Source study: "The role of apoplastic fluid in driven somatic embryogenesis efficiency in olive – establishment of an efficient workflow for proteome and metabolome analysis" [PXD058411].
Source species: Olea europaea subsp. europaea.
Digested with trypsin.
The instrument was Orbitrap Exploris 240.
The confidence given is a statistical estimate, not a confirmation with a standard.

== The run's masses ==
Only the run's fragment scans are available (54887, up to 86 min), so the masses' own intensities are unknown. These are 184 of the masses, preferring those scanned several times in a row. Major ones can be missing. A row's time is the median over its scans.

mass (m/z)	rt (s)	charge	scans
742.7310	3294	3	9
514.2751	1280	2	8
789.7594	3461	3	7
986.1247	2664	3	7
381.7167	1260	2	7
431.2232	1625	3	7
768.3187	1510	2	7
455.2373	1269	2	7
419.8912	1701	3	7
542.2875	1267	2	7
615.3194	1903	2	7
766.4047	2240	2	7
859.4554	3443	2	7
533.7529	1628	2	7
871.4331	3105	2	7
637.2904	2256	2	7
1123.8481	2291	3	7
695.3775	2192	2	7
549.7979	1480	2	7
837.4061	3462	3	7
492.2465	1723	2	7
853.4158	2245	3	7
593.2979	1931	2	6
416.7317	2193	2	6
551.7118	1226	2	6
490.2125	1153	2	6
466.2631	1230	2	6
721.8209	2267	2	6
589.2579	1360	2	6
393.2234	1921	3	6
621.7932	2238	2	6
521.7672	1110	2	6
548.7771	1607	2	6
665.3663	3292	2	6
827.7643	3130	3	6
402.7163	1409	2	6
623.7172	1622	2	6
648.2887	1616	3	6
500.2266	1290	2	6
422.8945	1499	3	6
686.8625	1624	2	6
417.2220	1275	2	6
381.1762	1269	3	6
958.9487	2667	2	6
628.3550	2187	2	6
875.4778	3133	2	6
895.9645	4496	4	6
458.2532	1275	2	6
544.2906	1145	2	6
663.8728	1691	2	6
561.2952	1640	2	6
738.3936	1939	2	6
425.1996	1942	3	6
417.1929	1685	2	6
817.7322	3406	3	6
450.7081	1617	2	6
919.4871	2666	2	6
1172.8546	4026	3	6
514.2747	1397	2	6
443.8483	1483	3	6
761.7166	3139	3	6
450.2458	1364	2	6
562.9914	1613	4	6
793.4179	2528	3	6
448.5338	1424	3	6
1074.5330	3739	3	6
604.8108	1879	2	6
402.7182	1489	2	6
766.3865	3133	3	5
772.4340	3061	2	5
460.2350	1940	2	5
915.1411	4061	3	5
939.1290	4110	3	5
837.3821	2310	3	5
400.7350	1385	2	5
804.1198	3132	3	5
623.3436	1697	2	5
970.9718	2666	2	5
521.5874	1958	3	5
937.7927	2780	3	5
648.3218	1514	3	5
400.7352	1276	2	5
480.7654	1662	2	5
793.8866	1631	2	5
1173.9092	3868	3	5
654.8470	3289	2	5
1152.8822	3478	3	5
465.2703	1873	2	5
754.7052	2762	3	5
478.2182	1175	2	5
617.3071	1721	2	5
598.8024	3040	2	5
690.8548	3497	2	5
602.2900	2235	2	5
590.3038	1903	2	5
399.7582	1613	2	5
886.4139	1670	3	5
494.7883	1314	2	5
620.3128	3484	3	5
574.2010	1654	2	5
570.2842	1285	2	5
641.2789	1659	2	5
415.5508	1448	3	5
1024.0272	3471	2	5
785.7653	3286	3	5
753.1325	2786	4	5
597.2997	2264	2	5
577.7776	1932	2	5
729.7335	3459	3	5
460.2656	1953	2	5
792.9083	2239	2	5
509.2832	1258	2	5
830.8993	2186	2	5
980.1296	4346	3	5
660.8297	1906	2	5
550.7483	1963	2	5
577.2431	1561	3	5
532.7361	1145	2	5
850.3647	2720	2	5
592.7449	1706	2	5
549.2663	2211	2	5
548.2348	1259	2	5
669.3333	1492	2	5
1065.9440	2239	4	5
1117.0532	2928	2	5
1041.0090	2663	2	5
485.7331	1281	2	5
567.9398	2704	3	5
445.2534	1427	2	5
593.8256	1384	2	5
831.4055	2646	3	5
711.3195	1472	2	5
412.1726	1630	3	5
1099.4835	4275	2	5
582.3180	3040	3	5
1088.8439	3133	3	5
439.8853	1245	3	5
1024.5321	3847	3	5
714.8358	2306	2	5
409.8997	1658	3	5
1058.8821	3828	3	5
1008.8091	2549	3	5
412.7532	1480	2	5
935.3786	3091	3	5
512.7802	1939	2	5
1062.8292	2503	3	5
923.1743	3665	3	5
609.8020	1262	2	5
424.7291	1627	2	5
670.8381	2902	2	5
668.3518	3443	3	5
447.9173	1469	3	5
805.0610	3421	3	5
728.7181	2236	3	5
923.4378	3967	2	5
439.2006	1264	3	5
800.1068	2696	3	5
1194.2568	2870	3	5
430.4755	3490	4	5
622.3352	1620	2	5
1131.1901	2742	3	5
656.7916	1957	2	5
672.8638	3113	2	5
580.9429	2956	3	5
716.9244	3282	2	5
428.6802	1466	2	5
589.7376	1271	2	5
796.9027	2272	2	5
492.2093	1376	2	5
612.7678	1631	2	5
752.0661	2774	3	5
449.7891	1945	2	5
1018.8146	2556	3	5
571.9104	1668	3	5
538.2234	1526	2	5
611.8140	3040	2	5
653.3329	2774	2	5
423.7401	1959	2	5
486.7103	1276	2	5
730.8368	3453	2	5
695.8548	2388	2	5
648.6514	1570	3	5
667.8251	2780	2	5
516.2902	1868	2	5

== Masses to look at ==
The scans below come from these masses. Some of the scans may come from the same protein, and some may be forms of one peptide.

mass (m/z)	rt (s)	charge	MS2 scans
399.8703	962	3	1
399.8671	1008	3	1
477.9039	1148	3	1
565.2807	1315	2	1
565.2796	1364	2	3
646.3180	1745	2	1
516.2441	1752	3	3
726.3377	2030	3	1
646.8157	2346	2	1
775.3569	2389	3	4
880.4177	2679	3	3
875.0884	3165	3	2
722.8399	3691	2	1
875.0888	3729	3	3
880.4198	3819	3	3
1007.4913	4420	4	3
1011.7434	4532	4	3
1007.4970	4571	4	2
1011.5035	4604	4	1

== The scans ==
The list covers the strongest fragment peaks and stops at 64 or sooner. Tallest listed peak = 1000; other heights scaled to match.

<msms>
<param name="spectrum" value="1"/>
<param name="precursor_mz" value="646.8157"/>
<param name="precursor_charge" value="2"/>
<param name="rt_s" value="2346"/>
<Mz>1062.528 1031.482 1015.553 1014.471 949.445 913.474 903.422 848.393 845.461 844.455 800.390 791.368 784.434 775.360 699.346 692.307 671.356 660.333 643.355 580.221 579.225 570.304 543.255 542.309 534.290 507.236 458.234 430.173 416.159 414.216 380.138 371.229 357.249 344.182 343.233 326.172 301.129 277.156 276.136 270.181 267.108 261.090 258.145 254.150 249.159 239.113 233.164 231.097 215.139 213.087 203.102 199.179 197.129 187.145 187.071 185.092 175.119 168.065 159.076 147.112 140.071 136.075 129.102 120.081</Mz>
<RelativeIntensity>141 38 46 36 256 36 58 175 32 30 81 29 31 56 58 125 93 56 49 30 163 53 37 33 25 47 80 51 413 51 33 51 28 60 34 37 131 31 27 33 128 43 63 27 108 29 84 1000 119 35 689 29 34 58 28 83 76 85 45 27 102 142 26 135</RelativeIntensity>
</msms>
Fragment matches:
m/z 416.159: y3
m/z 579.225: y4
m/z 692.307: y5
m/z 791.368: y6
m/z 848.393: y7
m/z 949.445: y8
m/z 1062.528: y9
m/z 231.097: b2
m/z 344.182: b3
m/z 261.090: y2-H2O
m/z 213.087: b2-H2O
m/z 326.172: b3-H2O
m/z 203.102: a2
m/z 159.076: int(TG)
m/z 187.145: int(IT-CO)
m/z 197.129: int(IT-H2O)
m/z 215.139: int(IT)
m/z 239.113: int(HE-CO)
m/z 249.159: int(LY-CO)
m/z 258.145: int(TGV)
m/z 267.108: int(HE)
m/z 270.181: int(GVL)
m/z 277.156: int(LY)
m/z 301.129: int(YH)
m/z 371.229: int(ITGV)
m/z 414.216: int(LYH)
m/z 430.173: int(YHE)
m/z 543.255: int(LYHE)
m/z 136.075: immonium Y
Peptide candidates: {"TEITGVLYHEM": "near certain"}

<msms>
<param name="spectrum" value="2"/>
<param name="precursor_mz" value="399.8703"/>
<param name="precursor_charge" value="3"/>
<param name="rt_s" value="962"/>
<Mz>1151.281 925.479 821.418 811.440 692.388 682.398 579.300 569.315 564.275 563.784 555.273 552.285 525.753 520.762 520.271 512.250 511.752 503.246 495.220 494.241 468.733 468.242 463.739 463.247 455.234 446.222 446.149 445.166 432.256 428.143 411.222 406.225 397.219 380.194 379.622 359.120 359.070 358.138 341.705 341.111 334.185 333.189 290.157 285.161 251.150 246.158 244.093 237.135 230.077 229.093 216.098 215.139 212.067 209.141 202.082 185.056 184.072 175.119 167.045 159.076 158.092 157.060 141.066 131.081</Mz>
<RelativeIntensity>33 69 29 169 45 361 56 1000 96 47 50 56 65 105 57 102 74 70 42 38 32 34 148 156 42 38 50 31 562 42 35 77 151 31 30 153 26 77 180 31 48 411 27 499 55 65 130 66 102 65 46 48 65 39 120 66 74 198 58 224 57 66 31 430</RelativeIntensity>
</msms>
Fragment matches:
m/z 175.119: y1
m/z 246.158: y2
m/z 333.189: y3
m/z 432.256: y4
m/z 569.315: y5
m/z 285.161: y5++
m/z 682.398: y6
m/z 341.705: y6++
m/z 811.440: y7
m/z 406.225: y7++
m/z 925.479: y8
m/z 463.247: y8++
m/z 520.271: y9++
m/z 563.784: y10++
m/z 159.076: b2
m/z 512.250: b10++
m/z 158.092: y1-NH3
m/z 552.285: y5-NH3
m/z 397.219: y7-H2O++
m/z 511.752: y9-NH3++
m/z 555.273: y10-NH3++
m/z 141.066: b2-H2O
m/z 503.246: b10-H2O++
m/z 131.081: a2
m/z 184.072: int(SN-H2O)
m/z 202.082: int(SN)
m/z 209.141: int(HV-CO)
m/z 216.098: int(NE-CO)
m/z 229.093: int(NN)
m/z 237.135: int(HV)
m/z 244.093: int(NE)
m/z 251.150: int(IH)
m/z 358.138: int(NNE)
m/z 380.194: int(EIH)
m/z 445.166: int(SNNE)
Peptide candidates: {"ASNNEIHVSAR": "near certain"}

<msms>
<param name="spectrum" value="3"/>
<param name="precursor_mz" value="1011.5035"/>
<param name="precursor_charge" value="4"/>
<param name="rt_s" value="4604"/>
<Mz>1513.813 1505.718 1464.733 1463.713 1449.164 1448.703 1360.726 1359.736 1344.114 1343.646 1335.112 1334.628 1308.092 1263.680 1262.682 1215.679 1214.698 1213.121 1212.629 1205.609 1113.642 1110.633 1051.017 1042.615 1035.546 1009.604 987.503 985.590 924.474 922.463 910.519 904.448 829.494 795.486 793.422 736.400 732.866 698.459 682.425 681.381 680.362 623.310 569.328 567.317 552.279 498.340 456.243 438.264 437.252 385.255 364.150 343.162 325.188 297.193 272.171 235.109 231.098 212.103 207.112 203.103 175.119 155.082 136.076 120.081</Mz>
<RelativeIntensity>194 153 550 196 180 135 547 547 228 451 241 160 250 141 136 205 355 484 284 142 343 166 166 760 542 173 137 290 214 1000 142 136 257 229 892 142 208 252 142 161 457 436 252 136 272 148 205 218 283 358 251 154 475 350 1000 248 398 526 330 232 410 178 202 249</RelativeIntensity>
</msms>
Fragment matches:
m/z 175.119: y1
m/z 437.252: y3
m/z 552.279: y4
m/z 623.310: y5
m/z 736.400: y6
m/z 793.422: y7
m/z 922.463: y8
m/z 1035.546: y9
m/z 1262.682: y12
m/z 1359.736: y13
m/z 680.362: y13++
m/z 231.098: b2
m/z 904.448: y8-H2O
m/z 1505.718: y27-H2O++
m/z 203.103: a2
m/z 212.103: int(PGG)
m/z 325.188: int(PGGL)
m/z 567.317: int(PGGLIE)
m/z 136.076: immonium Y
m/z 1263.680: y12 isotope
Peptide candidates: {"TEITGVLYHEM[Oxidation]THIWQWNGNGQAPGGLIEGIADYVR picked at isotope +1": "long shot", "TEITGVLYHEMTHIW[Oxidation]QWNGNGQAPGGLIEGIADYVR picked at isotope +1": "long shot", "TEITGVLYHEMTHIWQW[Oxidation]NGNGQAPGGLIEGIADYVR picked at isotope +1": "long shot", "TEITGVLYHEM[Oxidation]THIWQWNGN[Deamidated]GQAPGGLIEGIADYVR": "long shot"}

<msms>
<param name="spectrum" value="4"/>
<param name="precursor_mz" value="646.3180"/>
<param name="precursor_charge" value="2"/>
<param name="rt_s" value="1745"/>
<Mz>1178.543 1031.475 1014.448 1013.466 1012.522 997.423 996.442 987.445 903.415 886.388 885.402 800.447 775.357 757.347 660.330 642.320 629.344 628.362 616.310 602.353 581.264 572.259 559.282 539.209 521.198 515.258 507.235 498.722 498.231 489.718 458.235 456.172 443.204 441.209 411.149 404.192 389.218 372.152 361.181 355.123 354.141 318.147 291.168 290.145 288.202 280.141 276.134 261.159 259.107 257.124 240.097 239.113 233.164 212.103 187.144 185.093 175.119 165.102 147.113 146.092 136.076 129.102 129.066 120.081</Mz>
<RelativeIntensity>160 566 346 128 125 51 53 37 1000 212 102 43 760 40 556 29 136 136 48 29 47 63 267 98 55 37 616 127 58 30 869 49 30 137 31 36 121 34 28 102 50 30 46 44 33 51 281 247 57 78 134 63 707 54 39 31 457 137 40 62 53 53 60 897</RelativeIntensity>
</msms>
Fragment matches:
m/z 175.119: y1
m/z 290.145: y2
m/z 361.181: y3
m/z 458.235: y4
m/z 559.282: y5
m/z 660.330: y6
m/z 775.357: y7
m/z 903.415: y8
m/z 1031.475: y9
m/z 1178.543: y10
m/z 261.159: b2
m/z 389.218: b3
m/z 441.209: y4-NH3
m/z 642.320: y6-H2O
m/z 757.347: y7-H2O
m/z 885.402: y8-H2O
m/z 886.388: y8-NH3
m/z 443.204: y8-H2O++
m/z 1013.466: y9-H2O
m/z 1014.448: y9-NH3
m/z 507.235: y9-H2O++
m/z 581.264: y10-NH3++
m/z 233.164: a2
m/z 257.124: int(QQ)
m/z 276.134: int(FQ)
m/z 372.152: int(QQD)
m/z 404.192: int(FQQ)
m/z 120.081: immonium F
Peptide candidates: {"IFQQDTTPADR": "near certain"}

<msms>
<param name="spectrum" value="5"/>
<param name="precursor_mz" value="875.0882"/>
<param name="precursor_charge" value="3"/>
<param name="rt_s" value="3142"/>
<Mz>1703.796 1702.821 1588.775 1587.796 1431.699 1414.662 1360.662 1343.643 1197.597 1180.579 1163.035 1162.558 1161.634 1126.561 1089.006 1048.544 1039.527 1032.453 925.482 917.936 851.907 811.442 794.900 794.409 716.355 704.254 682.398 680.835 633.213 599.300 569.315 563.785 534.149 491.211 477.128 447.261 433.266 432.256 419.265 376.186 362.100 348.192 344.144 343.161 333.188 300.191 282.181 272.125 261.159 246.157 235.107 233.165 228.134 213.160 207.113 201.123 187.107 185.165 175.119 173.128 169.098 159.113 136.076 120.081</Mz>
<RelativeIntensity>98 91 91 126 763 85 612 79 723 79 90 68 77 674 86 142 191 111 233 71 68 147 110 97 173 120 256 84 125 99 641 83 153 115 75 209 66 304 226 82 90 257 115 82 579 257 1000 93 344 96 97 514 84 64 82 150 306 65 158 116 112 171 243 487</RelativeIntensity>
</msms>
Relative to scan 2, the neutral mass is about 1425.65 Da heavier. The peaks in common include that scan's y2, y3, y4, y5, y6, y7, y8 and y10++.
Fragment matches:
m/z 175.119: y1
m/z 246.157: y2
m/z 333.188: y3
m/z 432.256: y4
m/z 569.315: y5
m/z 682.398: y6
m/z 811.442: y7
m/z 925.482: y8
m/z 1039.527: y9
m/z 1126.561: y10
m/z 563.785: y10++
m/z 1197.597: y11
m/z 599.300: y11++
m/z 1360.662: y12
m/z 680.835: y12++
m/z 1431.699: y13
m/z 716.355: y13++
m/z 1587.796: y15
m/z 1702.821: y16
m/z 851.907: y16++
m/z 1032.453: y19++
m/z 1089.006: y20++
m/z 187.107: b2
m/z 300.191: b3
m/z 447.261: b4
m/z 1180.579: y11-NH3
m/z 1343.643: y12-NH3
m/z 1414.662: y13-NH3
m/z 169.098: b2-H2O
m/z 282.181: b3-H2O
m/z 159.113: a2
m/z 419.265: a4
m/z 173.128: int(SL-CO)
m/z 201.123: int(SL)
m/z 207.113: int(AY-CO)
m/z 228.134: int(GVA)
m/z 233.165: int(LF-CO)
m/z 235.107: int(AY)
m/z 261.159: int(LF)
m/z 272.125: int(DGV)
m/z 343.161: int(DGVA)
m/z 344.144: int(IDD)
m/z 348.192: int(SLF)
m/z 362.100: int(DDM)
m/z 376.186: int(FID)
m/z 477.128: int(DDMD)
m/z 491.211: int(FIDD)
m/z 120.081: immonium F
m/z 136.076: immonium Y
Peptide candidates: {"VSLFIDDMDGVAYASNNEIHVSAR": "near certain"}

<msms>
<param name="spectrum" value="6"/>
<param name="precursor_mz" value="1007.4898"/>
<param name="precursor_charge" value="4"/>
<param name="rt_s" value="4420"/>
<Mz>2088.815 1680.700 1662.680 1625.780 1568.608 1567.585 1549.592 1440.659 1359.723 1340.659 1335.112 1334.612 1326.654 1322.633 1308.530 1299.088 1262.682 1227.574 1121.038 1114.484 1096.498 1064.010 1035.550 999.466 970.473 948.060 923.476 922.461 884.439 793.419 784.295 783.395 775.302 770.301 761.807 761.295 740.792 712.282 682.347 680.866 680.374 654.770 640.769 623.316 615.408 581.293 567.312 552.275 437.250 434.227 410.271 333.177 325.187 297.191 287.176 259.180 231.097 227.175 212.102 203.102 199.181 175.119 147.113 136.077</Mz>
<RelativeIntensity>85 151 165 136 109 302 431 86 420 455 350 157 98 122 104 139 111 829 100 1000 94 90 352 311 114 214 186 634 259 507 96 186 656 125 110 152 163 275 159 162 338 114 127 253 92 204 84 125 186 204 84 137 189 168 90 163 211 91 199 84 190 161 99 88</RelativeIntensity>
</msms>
Fragment matches:
m/z 175.119: y1
m/z 437.250: y3
m/z 552.275: y4
m/z 623.316: y5
m/z 793.419: y7
m/z 922.461: y8
m/z 1035.550: y9
m/z 1262.682: y12
m/z 1359.723: y13
m/z 680.374: y13++
m/z 1326.654: y24++
m/z 231.097: b2
m/z 1625.780: b14
m/z 970.473: b16++
m/z 1121.038: b18++
m/z 1299.088: b22++
m/z 1334.612: b23++
m/z 203.102: a2
m/z 212.102: int(PGG)
m/z 325.187: int(PGGL)
m/z 567.312: int(PGGLIE)
m/z 136.077: immonium Y
m/z 1335.112: b23++ isotope
Peptide candidates: {"TEITGVLYHEMTHIWQWN[Deamidated]GNGQAPGGLIEGIADYVR": "toss-up", "TEITGVLYHEMTHIWQWNGN[Deamidated]GQAPGGLIEGIADYVR": "long shot"}
The site of the modification is ambiguous.

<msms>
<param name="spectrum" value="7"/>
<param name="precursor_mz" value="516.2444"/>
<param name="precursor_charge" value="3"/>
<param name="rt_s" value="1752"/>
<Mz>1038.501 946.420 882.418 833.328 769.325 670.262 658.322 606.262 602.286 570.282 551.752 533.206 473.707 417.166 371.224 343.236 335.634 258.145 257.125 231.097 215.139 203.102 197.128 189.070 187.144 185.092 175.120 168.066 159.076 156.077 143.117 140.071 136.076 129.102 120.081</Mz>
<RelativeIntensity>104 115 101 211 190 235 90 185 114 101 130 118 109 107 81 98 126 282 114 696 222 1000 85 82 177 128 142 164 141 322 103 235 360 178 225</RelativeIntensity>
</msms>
Against scan 1, the neutral mass is about 254.09 Da heavier. Shared peaks include that scan's b2. Moved by the same mass: that scan's y3 to 670.262 (y5 here), y4 to 833.328 (y6 here), y5 to 946.420 (y7 here).
Fragment matches:
m/z 156.077: y1
m/z 257.125: y2
m/z 533.206: y4
m/z 670.262: y5
m/z 335.634: y5++
m/z 833.328: y6
m/z 417.166: y6++
m/z 946.420: y7
m/z 473.707: y7++
m/z 551.752: y9++
m/z 602.286: y10++
m/z 231.097: b2
m/z 606.262: y5-CH4SO
m/z 769.325: y6-CH4SO
m/z 1038.501: y9-CH4SO
m/z 203.102: a2
m/z 159.076: int(TG)
m/z 187.144: int(IT-CO)
m/z 197.128: int(IT-H2O)
m/z 215.139: int(IT)
m/z 258.145: int(TGV)
m/z 136.076: immonium Y
Peptide candidates: {"TEITGVLYHEM[Oxidation]TH": "near certain"}

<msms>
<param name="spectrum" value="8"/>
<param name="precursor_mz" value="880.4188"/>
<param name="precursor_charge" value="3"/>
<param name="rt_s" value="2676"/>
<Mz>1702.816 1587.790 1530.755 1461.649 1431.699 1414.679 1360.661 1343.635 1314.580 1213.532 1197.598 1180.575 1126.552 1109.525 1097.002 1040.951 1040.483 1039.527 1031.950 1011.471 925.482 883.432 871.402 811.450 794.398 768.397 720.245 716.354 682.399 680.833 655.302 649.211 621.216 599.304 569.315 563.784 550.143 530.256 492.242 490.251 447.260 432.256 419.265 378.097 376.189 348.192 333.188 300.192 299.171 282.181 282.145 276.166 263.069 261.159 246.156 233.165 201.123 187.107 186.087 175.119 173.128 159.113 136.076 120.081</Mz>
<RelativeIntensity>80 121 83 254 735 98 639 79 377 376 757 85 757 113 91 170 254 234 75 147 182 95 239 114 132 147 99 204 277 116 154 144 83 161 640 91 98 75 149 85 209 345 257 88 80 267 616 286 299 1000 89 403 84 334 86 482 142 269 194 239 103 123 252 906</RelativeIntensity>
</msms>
Against scan 5, this peptide measures about 15.99 Da heavier. Recurring here: scan 5's y11, y11++, y12, y12++, y13, y13++, y15 and y16. Shifted by that mass, divided by the ion's charge: that scan's y20++ to 1097.002.
Fragment matches:
m/z 175.119: y1
m/z 246.156: y2
m/z 333.188: y3
m/z 432.256: y4
m/z 569.315: y5
m/z 682.399: y6
m/z 811.450: y7
m/z 925.482: y8
m/z 1039.527: y9
m/z 1126.552: y10
m/z 563.784: y10++
m/z 1197.598: y11
m/z 599.304: y11++
m/z 1360.661: y12
m/z 680.833: y12++
m/z 1431.699: y13
m/z 716.354: y13++
m/z 1530.755: y14
m/z 1587.790: y15
m/z 794.398: y15++
m/z 1702.816: y16
m/z 1097.002: y20++
m/z 187.107: b2
m/z 300.192: b3
m/z 447.260: b4
m/z 1109.525: y10-NH3
m/z 1180.575: y11-NH3
m/z 1343.635: y12-NH3
m/z 1414.679: y13-NH3
m/z 1031.950: y19-NH3++
m/z 282.181: b3-H2O
m/z 159.113: a2
m/z 419.265: a4
m/z 173.128: int(SL-CO)
m/z 201.123: int(SL)
m/z 233.165: int(LF-CO)
m/z 261.159: int(LF)
m/z 263.069: int(DM[Oxidation])
m/z 348.192: int(SLF)
m/z 376.189: int(FID)
m/z 378.097: int(DDM[Oxidation])
m/z 120.081: immonium F
m/z 136.076: immonium Y
Peptide candidates: {"VSLFIDDM[Oxidation]DGVAYASNNEIHVSAR": "near certain"}

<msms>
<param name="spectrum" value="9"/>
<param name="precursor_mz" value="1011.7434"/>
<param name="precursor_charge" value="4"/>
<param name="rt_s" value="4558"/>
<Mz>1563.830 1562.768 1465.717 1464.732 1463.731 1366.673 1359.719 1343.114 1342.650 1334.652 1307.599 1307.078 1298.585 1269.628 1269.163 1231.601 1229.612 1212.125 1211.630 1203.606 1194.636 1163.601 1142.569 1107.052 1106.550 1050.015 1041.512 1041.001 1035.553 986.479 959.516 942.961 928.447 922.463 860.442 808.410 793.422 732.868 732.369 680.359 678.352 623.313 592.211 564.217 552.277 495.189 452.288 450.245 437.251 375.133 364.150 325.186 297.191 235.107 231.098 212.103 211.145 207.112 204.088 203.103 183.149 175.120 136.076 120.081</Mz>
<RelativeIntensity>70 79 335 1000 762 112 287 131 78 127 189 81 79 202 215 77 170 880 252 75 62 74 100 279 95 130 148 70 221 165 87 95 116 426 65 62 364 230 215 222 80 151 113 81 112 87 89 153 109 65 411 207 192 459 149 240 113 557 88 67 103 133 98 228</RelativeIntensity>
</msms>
Fragment matches:
m/z 175.120: y1
m/z 437.251: y3
m/z 552.277: y4
m/z 623.313: y5
m/z 793.422: y7
m/z 922.463: y8
m/z 1035.553: y9
m/z 1359.719: y13
m/z 680.359: y13++
m/z 808.410: y16++
m/z 231.098: b2
m/z 1307.078: b22++
m/z 942.961: y19-NH3++
m/z 1298.585: b22-NH3++
m/z 203.103: a2
m/z 212.103: int(PGG)
m/z 325.186: int(PGGL)
m/z 136.076: immonium Y
Peptide candidates: {"TEITGVLYHEM[Oxidation]THIWQWNGN[Deamidated]GQAPGGLIEGIADYVR picked at isotope +1": "toss-up", "TEITGVLYHEM[Oxidation]THIWQWN[Deamidated]GNGQAPGGLIEGIADYVR picked at isotope +1": "toss-up"}

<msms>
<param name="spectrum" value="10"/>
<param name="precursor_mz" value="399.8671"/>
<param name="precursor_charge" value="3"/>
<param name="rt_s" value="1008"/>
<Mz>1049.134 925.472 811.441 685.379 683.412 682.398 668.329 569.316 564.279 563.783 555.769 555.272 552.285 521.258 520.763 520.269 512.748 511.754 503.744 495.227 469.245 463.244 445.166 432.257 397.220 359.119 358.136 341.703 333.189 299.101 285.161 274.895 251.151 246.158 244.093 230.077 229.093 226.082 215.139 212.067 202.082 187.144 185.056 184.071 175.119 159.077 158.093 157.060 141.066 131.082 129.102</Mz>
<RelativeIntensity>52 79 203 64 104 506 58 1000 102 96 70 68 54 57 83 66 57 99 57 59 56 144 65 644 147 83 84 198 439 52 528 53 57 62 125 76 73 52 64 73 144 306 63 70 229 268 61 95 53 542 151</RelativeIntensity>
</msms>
Same precursor as scan 2. Shared peaks include scan 2's y5, y5++, y6, y6++, y7, y8++, y9++ and y10++.
Fragment matches:
m/z 175.119: y1
m/z 246.158: y2
m/z 333.189: y3
m/z 432.257: y4
m/z 569.316: y5
m/z 285.161: y5++
m/z 682.398: y6
m/z 341.703: y6++
m/z 811.441: y7
m/z 463.244: y8++
m/z 520.269: y9++
m/z 563.783: y10++
m/z 159.077: b2
m/z 158.093: y1-NH3
m/z 552.285: y5-NH3
m/z 397.220: y7-H2O++
m/z 511.754: y9-NH3++
m/z 555.272: y10-NH3++
m/z 141.066: b2-H2O
m/z 131.082: a2
m/z 184.071: int(SN-H2O)
m/z 202.082: int(SN)
m/z 226.082: int(NE-H2O)
m/z 229.093: int(NN)
m/z 244.093: int(NE)
m/z 251.151: int(IH)
m/z 358.136: int(NNE)
m/z 445.166: int(SNNE)
m/z 555.769: y10-NH3++ isotope
m/z 564.279: y10++ isotope
Peptide candidates: {"ASNNEIHVSAR": "very likely"}

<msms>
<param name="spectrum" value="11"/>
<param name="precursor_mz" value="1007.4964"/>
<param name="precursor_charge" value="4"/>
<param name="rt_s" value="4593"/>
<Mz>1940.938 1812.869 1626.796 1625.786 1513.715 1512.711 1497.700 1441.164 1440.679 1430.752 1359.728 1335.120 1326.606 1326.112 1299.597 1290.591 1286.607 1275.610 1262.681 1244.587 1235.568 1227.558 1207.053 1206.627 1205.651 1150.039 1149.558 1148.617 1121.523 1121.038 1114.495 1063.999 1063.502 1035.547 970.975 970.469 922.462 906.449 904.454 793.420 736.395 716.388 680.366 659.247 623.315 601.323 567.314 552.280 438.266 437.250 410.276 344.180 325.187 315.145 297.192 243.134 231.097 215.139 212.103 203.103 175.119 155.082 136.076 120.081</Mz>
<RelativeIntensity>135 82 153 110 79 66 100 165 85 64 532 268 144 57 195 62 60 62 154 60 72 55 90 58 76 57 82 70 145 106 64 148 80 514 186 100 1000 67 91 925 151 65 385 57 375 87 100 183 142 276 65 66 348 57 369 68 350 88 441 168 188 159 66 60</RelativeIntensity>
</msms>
Fragment matches:
m/z 175.119: y1
m/z 437.250: y3
m/z 552.280: y4
m/z 623.315: y5
m/z 736.395: y6
m/z 793.420: y7
m/z 922.462: y8
m/z 1035.547: y9
m/z 1148.617: y10
m/z 1205.651: y11
m/z 1262.681: y12
m/z 1359.728: y13
m/z 680.366: y13++
m/z 1430.752: y14
m/z 231.097: b2
m/z 344.180: b3
m/z 601.323: b6
m/z 1512.711: b13
m/z 1625.786: b14
m/z 906.449: b15++
m/z 970.469: b16++
m/z 1063.502: b17++
m/z 1121.038: b18++
m/z 904.454: y8-H2O
m/z 1290.591: b22-NH3++
m/z 1326.112: b23-NH3++
m/z 203.103: a2
m/z 155.082: int(PG)
m/z 212.103: int(PGG)
m/z 215.139: int(IT)
m/z 243.134: int(EI)
m/z 315.145: int(WQ)
m/z 325.187: int(PGGL)
m/z 567.314: int(PGGLIE)
m/z 136.076: immonium Y
m/z 970.975: b16++ isotope
m/z 1063.999: b17++ isotope
m/z 1326.606: b23-NH3++ isotope
m/z 1513.715: b13 isotope
m/z 1626.796: b14 isotope
Peptide candidates: {"TEITGVLYHEMTHIWQWN[Deamidated]GNGQAPGGLIEGIADYVR": "toss-up", "TEITGVLYHEMTHIWQWNGNGQAPGGLIEGIADYVR picked at isotope +1": "long shot", "TEITGVLYHEMTHIWQWNGN[Deamidated]GQAPGGLIEGIADYVR": "long shot", "TEITGVLYHEMTHIWQ[Deamidated]WNGNGQAPGGLIEGIADYVR": "long shot"}
Deamidation and a 13C precursor both add about 1 Da.

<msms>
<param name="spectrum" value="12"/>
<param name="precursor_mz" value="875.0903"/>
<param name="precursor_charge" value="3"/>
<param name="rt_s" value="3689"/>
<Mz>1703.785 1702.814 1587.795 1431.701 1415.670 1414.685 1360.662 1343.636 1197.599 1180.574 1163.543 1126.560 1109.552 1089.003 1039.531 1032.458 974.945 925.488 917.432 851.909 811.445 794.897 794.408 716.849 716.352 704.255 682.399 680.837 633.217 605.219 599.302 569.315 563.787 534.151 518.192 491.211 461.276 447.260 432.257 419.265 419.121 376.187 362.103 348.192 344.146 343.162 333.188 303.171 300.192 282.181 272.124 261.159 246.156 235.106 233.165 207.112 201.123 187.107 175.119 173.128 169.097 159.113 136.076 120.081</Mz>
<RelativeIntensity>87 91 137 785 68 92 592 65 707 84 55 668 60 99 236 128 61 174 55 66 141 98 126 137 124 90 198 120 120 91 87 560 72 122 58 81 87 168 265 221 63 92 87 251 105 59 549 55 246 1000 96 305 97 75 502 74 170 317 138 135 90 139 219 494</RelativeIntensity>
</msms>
The same precursor as scan 5, but 9 min later. Recurring here: scan 5's y12++, y13, y13++, y15, y16, y16++, y19++ and y20++.
Fragment matches:
m/z 175.119: y1
m/z 246.156: y2
m/z 333.188: y3
m/z 432.257: y4
m/z 569.315: y5
m/z 682.399: y6
m/z 811.445: y7
m/z 925.488: y8
m/z 1039.531: y9
m/z 1126.560: y10
m/z 563.787: y10++
m/z 1197.599: y11
m/z 599.302: y11++
m/z 1360.662: y12
m/z 680.837: y12++
m/z 1431.701: y13
m/z 716.352: y13++
m/z 1587.795: y15
m/z 1702.814: y16
m/z 851.909: y16++
m/z 917.432: y17++
m/z 974.945: y18++
m/z 1032.458: y19++
m/z 1089.003: y20++
m/z 187.107: b2
m/z 300.192: b3
m/z 447.260: b4
m/z 1180.574: y11-NH3
m/z 1343.636: y12-NH3
m/z 1414.685: y13-NH3
m/z 169.097: b2-H2O
m/z 282.181: b3-H2O
m/z 159.113: a2
m/z 419.265: a4
m/z 173.128: int(SL-CO)
m/z 201.123: int(SL)
m/z 207.112: int(AY-CO)
m/z 233.165: int(LF-CO)
m/z 235.106: int(AY)
m/z 261.159: int(LF)
m/z 272.124: int(DGV)
m/z 343.162: int(DGVA)
m/z 344.146: int(IDD)
m/z 348.192: int(SLF)
m/z 362.103: int(DDM)
m/z 376.187: int(FID)
m/z 419.121: int(DMDG)
m/z 461.276: int(SLFI)
m/z 491.211: int(FIDD)
m/z 120.081: immonium F
m/z 136.076: immonium Y
m/z 716.849: y13++ isotope
Peptide candidates: {"VSLFIDDMDGVAYASNNEIHVSAR": "near certain"}

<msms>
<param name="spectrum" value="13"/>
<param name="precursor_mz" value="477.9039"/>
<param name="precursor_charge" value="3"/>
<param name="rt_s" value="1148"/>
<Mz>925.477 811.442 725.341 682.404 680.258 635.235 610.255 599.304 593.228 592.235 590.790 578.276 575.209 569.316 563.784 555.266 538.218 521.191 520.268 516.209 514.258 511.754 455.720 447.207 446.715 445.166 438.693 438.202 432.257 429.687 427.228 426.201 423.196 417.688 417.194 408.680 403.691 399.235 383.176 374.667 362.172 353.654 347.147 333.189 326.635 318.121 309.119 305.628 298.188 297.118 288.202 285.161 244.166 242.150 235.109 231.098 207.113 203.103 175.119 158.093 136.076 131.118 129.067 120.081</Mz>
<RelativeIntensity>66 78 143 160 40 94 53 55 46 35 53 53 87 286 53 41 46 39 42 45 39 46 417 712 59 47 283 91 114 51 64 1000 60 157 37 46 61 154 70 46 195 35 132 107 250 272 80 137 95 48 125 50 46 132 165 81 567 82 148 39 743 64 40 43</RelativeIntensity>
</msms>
Relative to scan 2, this peptide measures about 234.10 Da heavier. Recurring here: that scan's y3, y4, y5, y5++, y6, y7, y9++ and y10++.
Fragment matches:
m/z 175.119: y1
m/z 333.189: y3
m/z 432.257: y4
m/z 569.316: y5
m/z 285.161: y5++
m/z 682.404: y6
m/z 811.442: y7
m/z 520.268: y9++
m/z 563.784: y10++
m/z 599.304: y11++
m/z 235.109: b2
m/z 158.093: y1-NH3
m/z 511.754: y9-NH3++
m/z 555.266: y10-NH3++
m/z 590.790: y11-NH3++
m/z 207.113: a2
m/z 445.166: int(SNNE)
m/z 136.076: immonium Y
Peptide candidates: {"AYASNNEIHVSAR": "near certain"}

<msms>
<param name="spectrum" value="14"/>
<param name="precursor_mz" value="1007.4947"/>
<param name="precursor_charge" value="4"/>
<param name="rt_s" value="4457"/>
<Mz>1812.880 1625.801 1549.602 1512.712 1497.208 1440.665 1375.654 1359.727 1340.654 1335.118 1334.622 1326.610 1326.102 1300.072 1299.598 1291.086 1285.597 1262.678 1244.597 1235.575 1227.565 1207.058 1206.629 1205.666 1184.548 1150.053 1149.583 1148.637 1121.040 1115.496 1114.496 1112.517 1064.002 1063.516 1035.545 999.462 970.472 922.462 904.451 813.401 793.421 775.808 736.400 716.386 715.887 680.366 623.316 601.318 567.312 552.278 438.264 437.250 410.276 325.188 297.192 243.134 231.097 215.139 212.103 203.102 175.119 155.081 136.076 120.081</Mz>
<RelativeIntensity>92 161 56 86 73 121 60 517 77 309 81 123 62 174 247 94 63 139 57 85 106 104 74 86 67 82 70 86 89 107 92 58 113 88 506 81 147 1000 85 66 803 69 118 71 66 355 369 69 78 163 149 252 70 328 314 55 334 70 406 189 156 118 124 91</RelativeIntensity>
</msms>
Fragment matches:
m/z 175.119: y1
m/z 437.250: y3
m/z 552.278: y4
m/z 623.316: y5
m/z 736.400: y6
m/z 793.421: y7
m/z 922.462: y8
m/z 1035.545: y9
m/z 1148.637: y10
m/z 1205.666: y11
m/z 1262.678: y12
m/z 1359.727: y13
m/z 680.366: y13++
m/z 715.887: y14++
m/z 231.097: b2
m/z 601.318: b6
m/z 1375.654: b12
m/z 1512.712: b13
m/z 1625.801: b14
m/z 813.401: b14++
m/z 970.472: b16++
m/z 1063.516: b17++
m/z 1334.622: b23++
m/z 904.451: y8-H2O
m/z 1112.517: b18-NH3++
m/z 1326.102: b23-NH3++
m/z 203.102: a2
m/z 155.081: int(PG)
m/z 212.103: int(PGG)
m/z 215.139: int(IT)
m/z 243.134: int(EI)
m/z 325.188: int(PGGL)
m/z 567.312: int(PGGLIE)
m/z 136.076: immonium Y
m/z 716.386: y14++ isotope
m/z 1326.610: b23-NH3++ isotope
Peptide candidates: {"TEITGVLYHEMTHIWQWN[Deamidated]GNGQAPGGLIEGIADYVR": "toss-up", "TEITGVLYHEMTHIWQWNGN[Deamidated]GQAPGGLIEGIADYVR": "long shot"}
The site of the modification is ambiguous.

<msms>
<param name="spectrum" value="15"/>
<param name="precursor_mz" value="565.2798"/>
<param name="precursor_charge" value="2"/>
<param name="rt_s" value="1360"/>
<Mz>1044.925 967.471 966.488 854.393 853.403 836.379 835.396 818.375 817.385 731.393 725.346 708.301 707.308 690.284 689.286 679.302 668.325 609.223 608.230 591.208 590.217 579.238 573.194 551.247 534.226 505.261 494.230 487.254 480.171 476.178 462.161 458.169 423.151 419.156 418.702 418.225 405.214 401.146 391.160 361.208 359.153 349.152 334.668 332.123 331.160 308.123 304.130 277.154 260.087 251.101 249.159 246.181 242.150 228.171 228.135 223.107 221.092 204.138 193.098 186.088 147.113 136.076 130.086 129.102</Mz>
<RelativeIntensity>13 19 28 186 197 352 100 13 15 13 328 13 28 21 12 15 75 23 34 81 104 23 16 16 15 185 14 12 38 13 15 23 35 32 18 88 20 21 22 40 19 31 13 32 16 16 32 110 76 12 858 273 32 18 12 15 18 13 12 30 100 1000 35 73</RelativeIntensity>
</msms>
Fragment matches:
m/z 147.113: y1
m/z 246.181: y2
m/z 361.208: y3
m/z 418.225: y4
m/z 505.261: y5
m/z 668.325: y6
m/z 334.668: y6++
m/z 725.346: y7
m/z 853.403: y8
m/z 966.488: y9
m/z 277.154: b2
m/z 405.214: b3
m/z 129.102: y1-H2O
m/z 130.086: y1-NH3
m/z 228.171: y2-H2O
m/z 487.254: y5-H2O
m/z 835.396: y8-H2O
m/z 836.379: y8-NH3
m/z 249.159: a2
m/z 186.088: int(QG)
m/z 193.098: int(GY-CO)
m/z 221.092: int(GY)
m/z 223.107: int(YS-CO)
m/z 242.150: int(IQ)
m/z 251.101: int(YS)
m/z 260.087: int(SGD)
m/z 308.123: int(GYS)
m/z 349.152: int(QGY)
m/z 359.153: int(SGDV)
m/z 423.151: int(YSGD)
m/z 136.076: immonium Y
Peptide candidates: {"YIQGYSGDVK": "near certain"}

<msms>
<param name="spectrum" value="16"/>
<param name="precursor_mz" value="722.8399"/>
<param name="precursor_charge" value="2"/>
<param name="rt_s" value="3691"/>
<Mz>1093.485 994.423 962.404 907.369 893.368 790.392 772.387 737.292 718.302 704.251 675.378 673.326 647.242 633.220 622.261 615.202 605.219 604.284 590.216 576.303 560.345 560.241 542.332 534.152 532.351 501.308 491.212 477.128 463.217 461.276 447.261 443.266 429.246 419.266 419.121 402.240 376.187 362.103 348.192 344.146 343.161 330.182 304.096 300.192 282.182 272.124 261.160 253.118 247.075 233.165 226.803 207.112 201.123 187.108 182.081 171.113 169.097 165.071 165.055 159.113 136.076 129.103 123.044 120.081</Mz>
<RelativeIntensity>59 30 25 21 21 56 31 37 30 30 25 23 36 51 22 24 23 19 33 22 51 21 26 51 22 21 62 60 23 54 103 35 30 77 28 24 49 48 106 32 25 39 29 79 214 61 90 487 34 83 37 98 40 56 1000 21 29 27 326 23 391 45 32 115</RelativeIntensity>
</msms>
Against scan 5, the neutral mass is about 1178.58 Da lighter. Recurring here: that scan's b2, b3 and b4. Moved by the same mass: scan 5's y12 to 182.081 (y1 here), y13 to 253.118 (y2 here).
Fragment matches:
m/z 182.081: y1
m/z 253.118: y2
m/z 187.108: b2
m/z 300.192: b3
m/z 447.261: b4
m/z 560.345: b5
m/z 675.378: b6
m/z 790.392: b7
m/z 1093.485: b10
m/z 169.097: b2-H2O
m/z 282.182: b3-H2O
m/z 429.246: b4-H2O
m/z 542.332: b5-H2O
m/z 772.387: b7-H2O
m/z 159.113: a2
m/z 419.266: a4
m/z 532.351: a5
m/z 171.113: int(VA)
m/z 201.123: int(SL)
m/z 233.165: int(LF-CO)
m/z 247.075: int(DM)
m/z 261.160: int(LF)
m/z 272.124: int(DGV)
m/z 304.096: int(MDG)
m/z 330.182: int(SLF-H2O)
m/z 343.161: int(DGVA)
m/z 344.146: int(IDD)
m/z 348.192: int(SLF)
m/z 362.103: int(DDM)
m/z 376.187: int(FID)
m/z 419.121: int(DMDG)
m/z 461.276: int(SLFI)
m/z 477.128: int(DDMD)
m/z 491.212: int(FIDD)
m/z 120.081: immonium F
m/z 136.076: immonium Y
Peptide candidates: {"VSLFIDDMDGVAY": "near certain"}

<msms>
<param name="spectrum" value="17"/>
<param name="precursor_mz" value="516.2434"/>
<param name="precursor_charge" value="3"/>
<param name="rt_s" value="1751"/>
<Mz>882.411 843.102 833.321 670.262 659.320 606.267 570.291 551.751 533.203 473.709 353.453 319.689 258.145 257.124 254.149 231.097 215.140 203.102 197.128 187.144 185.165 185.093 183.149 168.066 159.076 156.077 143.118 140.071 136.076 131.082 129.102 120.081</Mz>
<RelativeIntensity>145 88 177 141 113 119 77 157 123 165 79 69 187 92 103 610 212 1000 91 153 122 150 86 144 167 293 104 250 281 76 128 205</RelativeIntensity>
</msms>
Same precursor as scan 7 and at about the same time. The peaks in common include that scan's b2, y1, y2, y4, y5, y6, y7++ and y9++.
Fragment matches:
m/z 156.077: y1
m/z 257.124: y2
m/z 533.203: y4
m/z 670.262: y5
m/z 833.321: y6
m/z 473.709: y7++
m/z 551.751: y9++
m/z 231.097: b2
m/z 606.267: y5-CH4SO
m/z 882.411: y7-CH4SO
m/z 203.102: a2
m/z 131.082: int(TG-CO)
m/z 159.076: int(TG)
m/z 187.144: int(IT-CO)
m/z 197.128: int(IT-H2O)
m/z 215.140: int(IT)
m/z 258.145: int(TGV)
m/z 136.076: immonium Y
Peptide candidates: {"TEITGVLYHEM[Oxidation]TH": "near certain"}

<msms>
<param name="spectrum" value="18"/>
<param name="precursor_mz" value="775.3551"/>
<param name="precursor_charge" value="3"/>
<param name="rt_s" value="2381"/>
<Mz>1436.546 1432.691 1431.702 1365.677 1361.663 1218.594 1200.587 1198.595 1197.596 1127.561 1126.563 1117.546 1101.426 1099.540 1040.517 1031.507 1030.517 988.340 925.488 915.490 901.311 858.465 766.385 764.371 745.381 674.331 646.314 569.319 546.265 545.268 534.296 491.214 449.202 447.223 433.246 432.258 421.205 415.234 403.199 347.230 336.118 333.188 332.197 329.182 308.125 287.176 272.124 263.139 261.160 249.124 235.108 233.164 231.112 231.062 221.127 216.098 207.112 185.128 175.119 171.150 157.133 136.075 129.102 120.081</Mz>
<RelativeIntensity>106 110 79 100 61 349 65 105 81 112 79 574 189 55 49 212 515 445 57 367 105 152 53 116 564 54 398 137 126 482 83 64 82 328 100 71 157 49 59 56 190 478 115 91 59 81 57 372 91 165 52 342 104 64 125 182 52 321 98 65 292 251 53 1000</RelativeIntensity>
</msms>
Relative to scan 5, this peptide measures about 299.20 Da lighter. Shared peaks include scan 5's y1, y3, y4, y5, y8, y10, y11 and y13.
Fragment matches:
m/z 175.119: y1
m/z 333.188: y3
m/z 432.258: y4
m/z 569.319: y5
m/z 925.488: y8
m/z 1126.563: y10
m/z 1197.596: y11
m/z 1431.702: y13
m/z 261.160: b2
m/z 491.214: b4
m/z 415.234: y4-NH3
m/z 233.164: a2
m/z 272.124: int(DGV)
m/z 120.081: immonium F
m/z 136.075: immonium Y
m/z 1198.595: y11 isotope
Peptide candidates: {"FIDDMDGVAYASNNEIHVSAR": "near certain"}

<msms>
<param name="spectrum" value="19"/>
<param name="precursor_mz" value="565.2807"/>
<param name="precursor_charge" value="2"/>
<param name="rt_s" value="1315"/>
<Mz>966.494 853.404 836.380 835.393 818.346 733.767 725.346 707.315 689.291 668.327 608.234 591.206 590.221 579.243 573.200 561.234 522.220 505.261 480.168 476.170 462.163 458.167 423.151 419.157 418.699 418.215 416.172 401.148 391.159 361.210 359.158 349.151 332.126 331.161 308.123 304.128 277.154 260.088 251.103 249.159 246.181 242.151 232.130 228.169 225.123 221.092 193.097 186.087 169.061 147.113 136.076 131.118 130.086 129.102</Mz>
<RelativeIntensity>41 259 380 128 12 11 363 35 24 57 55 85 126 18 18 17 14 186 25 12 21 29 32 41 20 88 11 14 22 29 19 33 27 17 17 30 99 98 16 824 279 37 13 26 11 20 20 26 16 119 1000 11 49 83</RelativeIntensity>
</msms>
The same precursor as scan 15. Shared peaks include scan 15's y1, y2, y3, y5, y6, y7, y8 and y9.
Fragment matches:
m/z 147.113: y1
m/z 246.181: y2
m/z 361.210: y3
m/z 505.261: y5
m/z 668.327: y6
m/z 725.346: y7
m/z 853.404: y8
m/z 966.494: y9
m/z 277.154: b2
m/z 129.102: y1-H2O
m/z 130.086: y1-NH3
m/z 228.169: y2-H2O
m/z 835.393: y8-H2O
m/z 836.380: y8-NH3
m/z 249.159: a2
m/z 186.087: int(QG)
m/z 193.097: int(GY-CO)
m/z 221.092: int(GY)
m/z 242.151: int(IQ)
m/z 251.103: int(YS)
m/z 260.088: int(SGD)
m/z 308.123: int(GYS)
m/z 349.151: int(QGY)
m/z 359.158: int(SGDV)
m/z 423.151: int(YSGD)
m/z 136.076: immonium Y
Peptide candidates: {"YIQGYSGDVK": "near certain"}

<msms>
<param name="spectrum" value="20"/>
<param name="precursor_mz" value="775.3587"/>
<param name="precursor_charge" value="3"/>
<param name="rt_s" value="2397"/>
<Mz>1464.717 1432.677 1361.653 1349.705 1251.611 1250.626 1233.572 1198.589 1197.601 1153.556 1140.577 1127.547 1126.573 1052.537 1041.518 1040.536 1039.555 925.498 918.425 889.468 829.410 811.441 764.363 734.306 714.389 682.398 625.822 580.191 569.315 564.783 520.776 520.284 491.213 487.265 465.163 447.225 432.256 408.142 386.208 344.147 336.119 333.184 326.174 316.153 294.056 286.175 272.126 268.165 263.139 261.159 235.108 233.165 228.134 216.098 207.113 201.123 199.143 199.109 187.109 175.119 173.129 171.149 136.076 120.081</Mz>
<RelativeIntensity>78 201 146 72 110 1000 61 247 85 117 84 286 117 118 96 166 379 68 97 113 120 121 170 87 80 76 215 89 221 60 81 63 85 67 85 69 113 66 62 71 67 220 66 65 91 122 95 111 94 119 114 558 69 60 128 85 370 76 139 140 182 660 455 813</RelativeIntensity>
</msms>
The same precursor as scan 18 and at about the same time. Recurring here: scan 18's b2, b4, y1, y4, y5 and y11.
Fragment matches:
m/z 175.119: y1
m/z 432.256: y4
m/z 569.315: y5
m/z 682.398: y6
m/z 811.441: y7
m/z 1197.601: y11
m/z 261.159: b2
m/z 491.213: b4
m/z 233.165: a2
m/z 228.134: int(GVA)
m/z 272.126: int(DGV)
m/z 344.147: int(IDD)
m/z 120.081: immonium F
m/z 136.076: immonium Y
Peptide candidates: {"FIDDMDGVAYASNNEIHVSAR": "near certain"}

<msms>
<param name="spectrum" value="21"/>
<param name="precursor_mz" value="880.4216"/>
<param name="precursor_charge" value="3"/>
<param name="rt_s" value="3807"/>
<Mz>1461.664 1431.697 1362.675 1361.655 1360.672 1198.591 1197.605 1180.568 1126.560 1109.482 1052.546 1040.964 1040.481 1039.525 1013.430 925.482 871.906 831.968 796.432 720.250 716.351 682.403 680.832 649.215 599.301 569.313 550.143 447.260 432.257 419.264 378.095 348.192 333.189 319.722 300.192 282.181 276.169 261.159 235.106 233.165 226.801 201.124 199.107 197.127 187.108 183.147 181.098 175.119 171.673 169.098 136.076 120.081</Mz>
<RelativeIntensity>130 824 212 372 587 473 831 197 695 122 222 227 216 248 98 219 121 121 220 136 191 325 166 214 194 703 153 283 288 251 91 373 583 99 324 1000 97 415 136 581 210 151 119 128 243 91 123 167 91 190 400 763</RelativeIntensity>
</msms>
The same precursor as scan 8, but 19 min later. The peaks in common include scan 8's y9, y10, y11, y11++, y12, y12++, y13 and y13++.
Fragment matches:
m/z 175.119: y1
m/z 333.189: y3
m/z 432.257: y4
m/z 569.313: y5
m/z 682.403: y6
m/z 925.482: y8
m/z 1039.525: y9
m/z 1126.560: y10
m/z 1197.605: y11
m/z 599.301: y11++
m/z 1360.672: y12
m/z 680.832: y12++
m/z 1431.697: y13
m/z 716.351: y13++
m/z 187.108: b2
m/z 300.192: b3
m/z 447.260: b4
m/z 1109.482: b10
m/z 1180.568: y11-NH3
m/z 169.098: b2-H2O
m/z 282.181: b3-H2O
m/z 419.264: a4
m/z 201.124: int(SL)
m/z 233.165: int(LF-CO)
m/z 235.106: int(AY)
m/z 261.159: int(LF)
m/z 348.192: int(SLF)
m/z 378.095: int(DDM[Oxidation])
m/z 120.081: immonium F
m/z 136.076: immonium Y
Peptide candidates: {"VSLFIDDM[Oxidation]DGVAYASNNEIHVSAR": "near certain"}

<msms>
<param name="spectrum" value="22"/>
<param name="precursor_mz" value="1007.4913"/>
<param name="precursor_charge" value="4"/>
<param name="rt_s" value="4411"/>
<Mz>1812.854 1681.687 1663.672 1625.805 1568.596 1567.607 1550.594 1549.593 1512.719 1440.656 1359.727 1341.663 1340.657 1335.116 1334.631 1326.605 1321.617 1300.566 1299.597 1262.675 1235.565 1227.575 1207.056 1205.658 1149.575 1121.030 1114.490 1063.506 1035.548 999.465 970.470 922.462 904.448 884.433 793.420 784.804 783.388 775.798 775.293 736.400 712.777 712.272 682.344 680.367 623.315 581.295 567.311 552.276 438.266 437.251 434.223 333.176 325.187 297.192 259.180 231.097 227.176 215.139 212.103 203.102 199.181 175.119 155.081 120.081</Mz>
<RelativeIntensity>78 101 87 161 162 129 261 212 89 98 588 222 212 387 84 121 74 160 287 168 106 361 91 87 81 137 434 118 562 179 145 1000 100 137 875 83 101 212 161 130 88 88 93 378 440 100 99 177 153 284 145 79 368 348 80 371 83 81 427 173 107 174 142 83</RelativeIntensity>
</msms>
Fragment matches:
m/z 175.119: y1
m/z 437.251: y3
m/z 552.276: y4
m/z 623.315: y5
m/z 736.400: y6
m/z 793.420: y7
m/z 922.462: y8
m/z 1035.548: y9
m/z 1205.658: y11
m/z 1262.675: y12
m/z 1359.727: y13
m/z 680.367: y13++
m/z 231.097: b2
m/z 1512.719: b13
m/z 1625.805: b14
m/z 970.470: b16++
m/z 1063.506: b17++
m/z 1121.030: b18++
m/z 904.448: y8-H2O
m/z 203.102: a2
m/z 155.081: int(PG)
m/z 199.181: int(LI-CO)
m/z 212.103: int(PGG)
m/z 215.139: int(IT)
m/z 227.176: int(LI)
m/z 325.187: int(PGGL)
m/z 567.311: int(PGGLIE)
Peptide candidates: {"TEITGVLYHEMTHIWQWN[Deamidated]GNGQAPGGLIEGIADYVR": "likely", "TEITGVLYHEMTHIWQWNGN[Deamidated]GQAPGGLIEGIADYVR": "long shot"}

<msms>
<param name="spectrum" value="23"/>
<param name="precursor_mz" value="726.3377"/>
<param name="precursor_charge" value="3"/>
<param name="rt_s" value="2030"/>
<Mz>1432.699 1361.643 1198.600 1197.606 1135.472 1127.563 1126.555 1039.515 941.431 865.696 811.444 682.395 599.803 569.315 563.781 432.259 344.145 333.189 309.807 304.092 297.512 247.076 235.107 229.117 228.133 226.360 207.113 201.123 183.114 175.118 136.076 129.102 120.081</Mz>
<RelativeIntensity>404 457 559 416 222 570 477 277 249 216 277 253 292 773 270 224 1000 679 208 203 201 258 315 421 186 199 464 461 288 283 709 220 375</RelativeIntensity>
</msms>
Relative to scan 18, the neutral mass is about 147.05 Da lighter. Recurring here: that scan's y1, y3, y4, y5, y10 and y11.
Fragment matches:
m/z 175.118: y1
m/z 333.189: y3
m/z 432.259: y4
m/z 569.315: y5
m/z 682.395: y6
m/z 811.444: y7
m/z 1039.515: y9
m/z 1126.555: y10
m/z 563.781: y10++
m/z 1197.606: y11
m/z 229.117: b2
m/z 344.145: b3
m/z 201.123: a2
m/z 207.113: int(AY-CO)
m/z 228.133: int(GVA)
m/z 235.107: int(AY)
m/z 247.076: int(DM)
m/z 136.076: immonium Y
m/z 1127.563: y10 isotope
m/z 1198.600: y11 isotope
Peptide candidates: {"IDDMDGVAYASNNEIHVSAR": "near certain"}

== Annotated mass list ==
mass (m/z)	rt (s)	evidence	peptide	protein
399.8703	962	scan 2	ASNNEIHVSAR	PRp27-like protein (I6ZPI0)
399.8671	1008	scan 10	ASNNEIHVSAR	PRp27-like protein (I6ZPI0)
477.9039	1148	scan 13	AYASNNEIHVSAR	PRp27-like protein (I6ZPI0)
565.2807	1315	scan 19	YIQGYSGDVK	PRp27-like protein (I6ZPI0)
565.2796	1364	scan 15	YIQGYSGDVK	PRp27-like protein (I6ZPI0)
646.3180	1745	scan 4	IFQQDTTPADR	PRp27-like protein (I6ZPI0)
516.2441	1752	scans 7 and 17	TEITGVLYHEM[Oxidation]TH	PRp27-like protein (I6ZPI0)
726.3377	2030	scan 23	IDDMDGVAYASNNEIHVSAR	PRp27-like protein (I6ZPI0)
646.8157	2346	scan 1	TEITGVLYHEM	PRp27-like protein (I6ZPI0)
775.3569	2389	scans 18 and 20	FIDDMDGVAYASNNEIHVSAR	PRp27-like protein (I6ZPI0)
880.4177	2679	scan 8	VSLFIDDM[Oxidation]DGVAYASNNEIHVSAR	PRp27-like protein (I6ZPI0)
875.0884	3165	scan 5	VSLFIDDMDGVAYASNNEIHVSAR	PRp27-like protein (I6ZPI0)
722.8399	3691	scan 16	VSLFIDDMDGVAY	PRp27-like protein (I6ZPI0)
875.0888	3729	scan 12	VSLFIDDMDGVAYASNNEIHVSAR	PRp27-like protein (I6ZPI0)
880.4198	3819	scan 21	VSLFIDDM[Oxidation]DGVAYASNNEIHVSAR	PRp27-like protein (I6ZPI0)
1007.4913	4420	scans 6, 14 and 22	TEITGVLYHEMTHIWQWN[Deamidated]GNGQAPGGLIEGIADYVR (uncertain)	PRp27-like protein (I6ZPI0)
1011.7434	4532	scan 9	TEITGVLYHEM[Oxidation]THIWQWNGN[Deamidated]GQAPGGLIEGIADYVR picked at isotope +1 (only a guess)	PRp27-like protein (I6ZPI0), if the peptide is right
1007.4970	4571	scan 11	TEITGVLYHEMTHIWQWN[Deamidated]GNGQAPGGLIEGIADYVR (uncertain)	PRp27-like protein (I6ZPI0)
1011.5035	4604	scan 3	TEITGVLYHEM[Oxidation]THIWQWNGNGQAPGGLIEGIADYVR picked at isotope +1 (only a guess)	PRp27-like protein (I6ZPI0), if the peptide is right

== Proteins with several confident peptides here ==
- Scans 1, 2, 4, 5, 7, 8, 10, 11, 12, 13, 14, 15, 16, 17, 18, 19, 20, 21, 22 and 23: 11 peptides of PRp27-like protein (OLEA9_A082513, I6ZPI0). These scans cover residues 66-76 and 82-151 of its 229 residues. Scans 3, 6 and 9 may belong here too.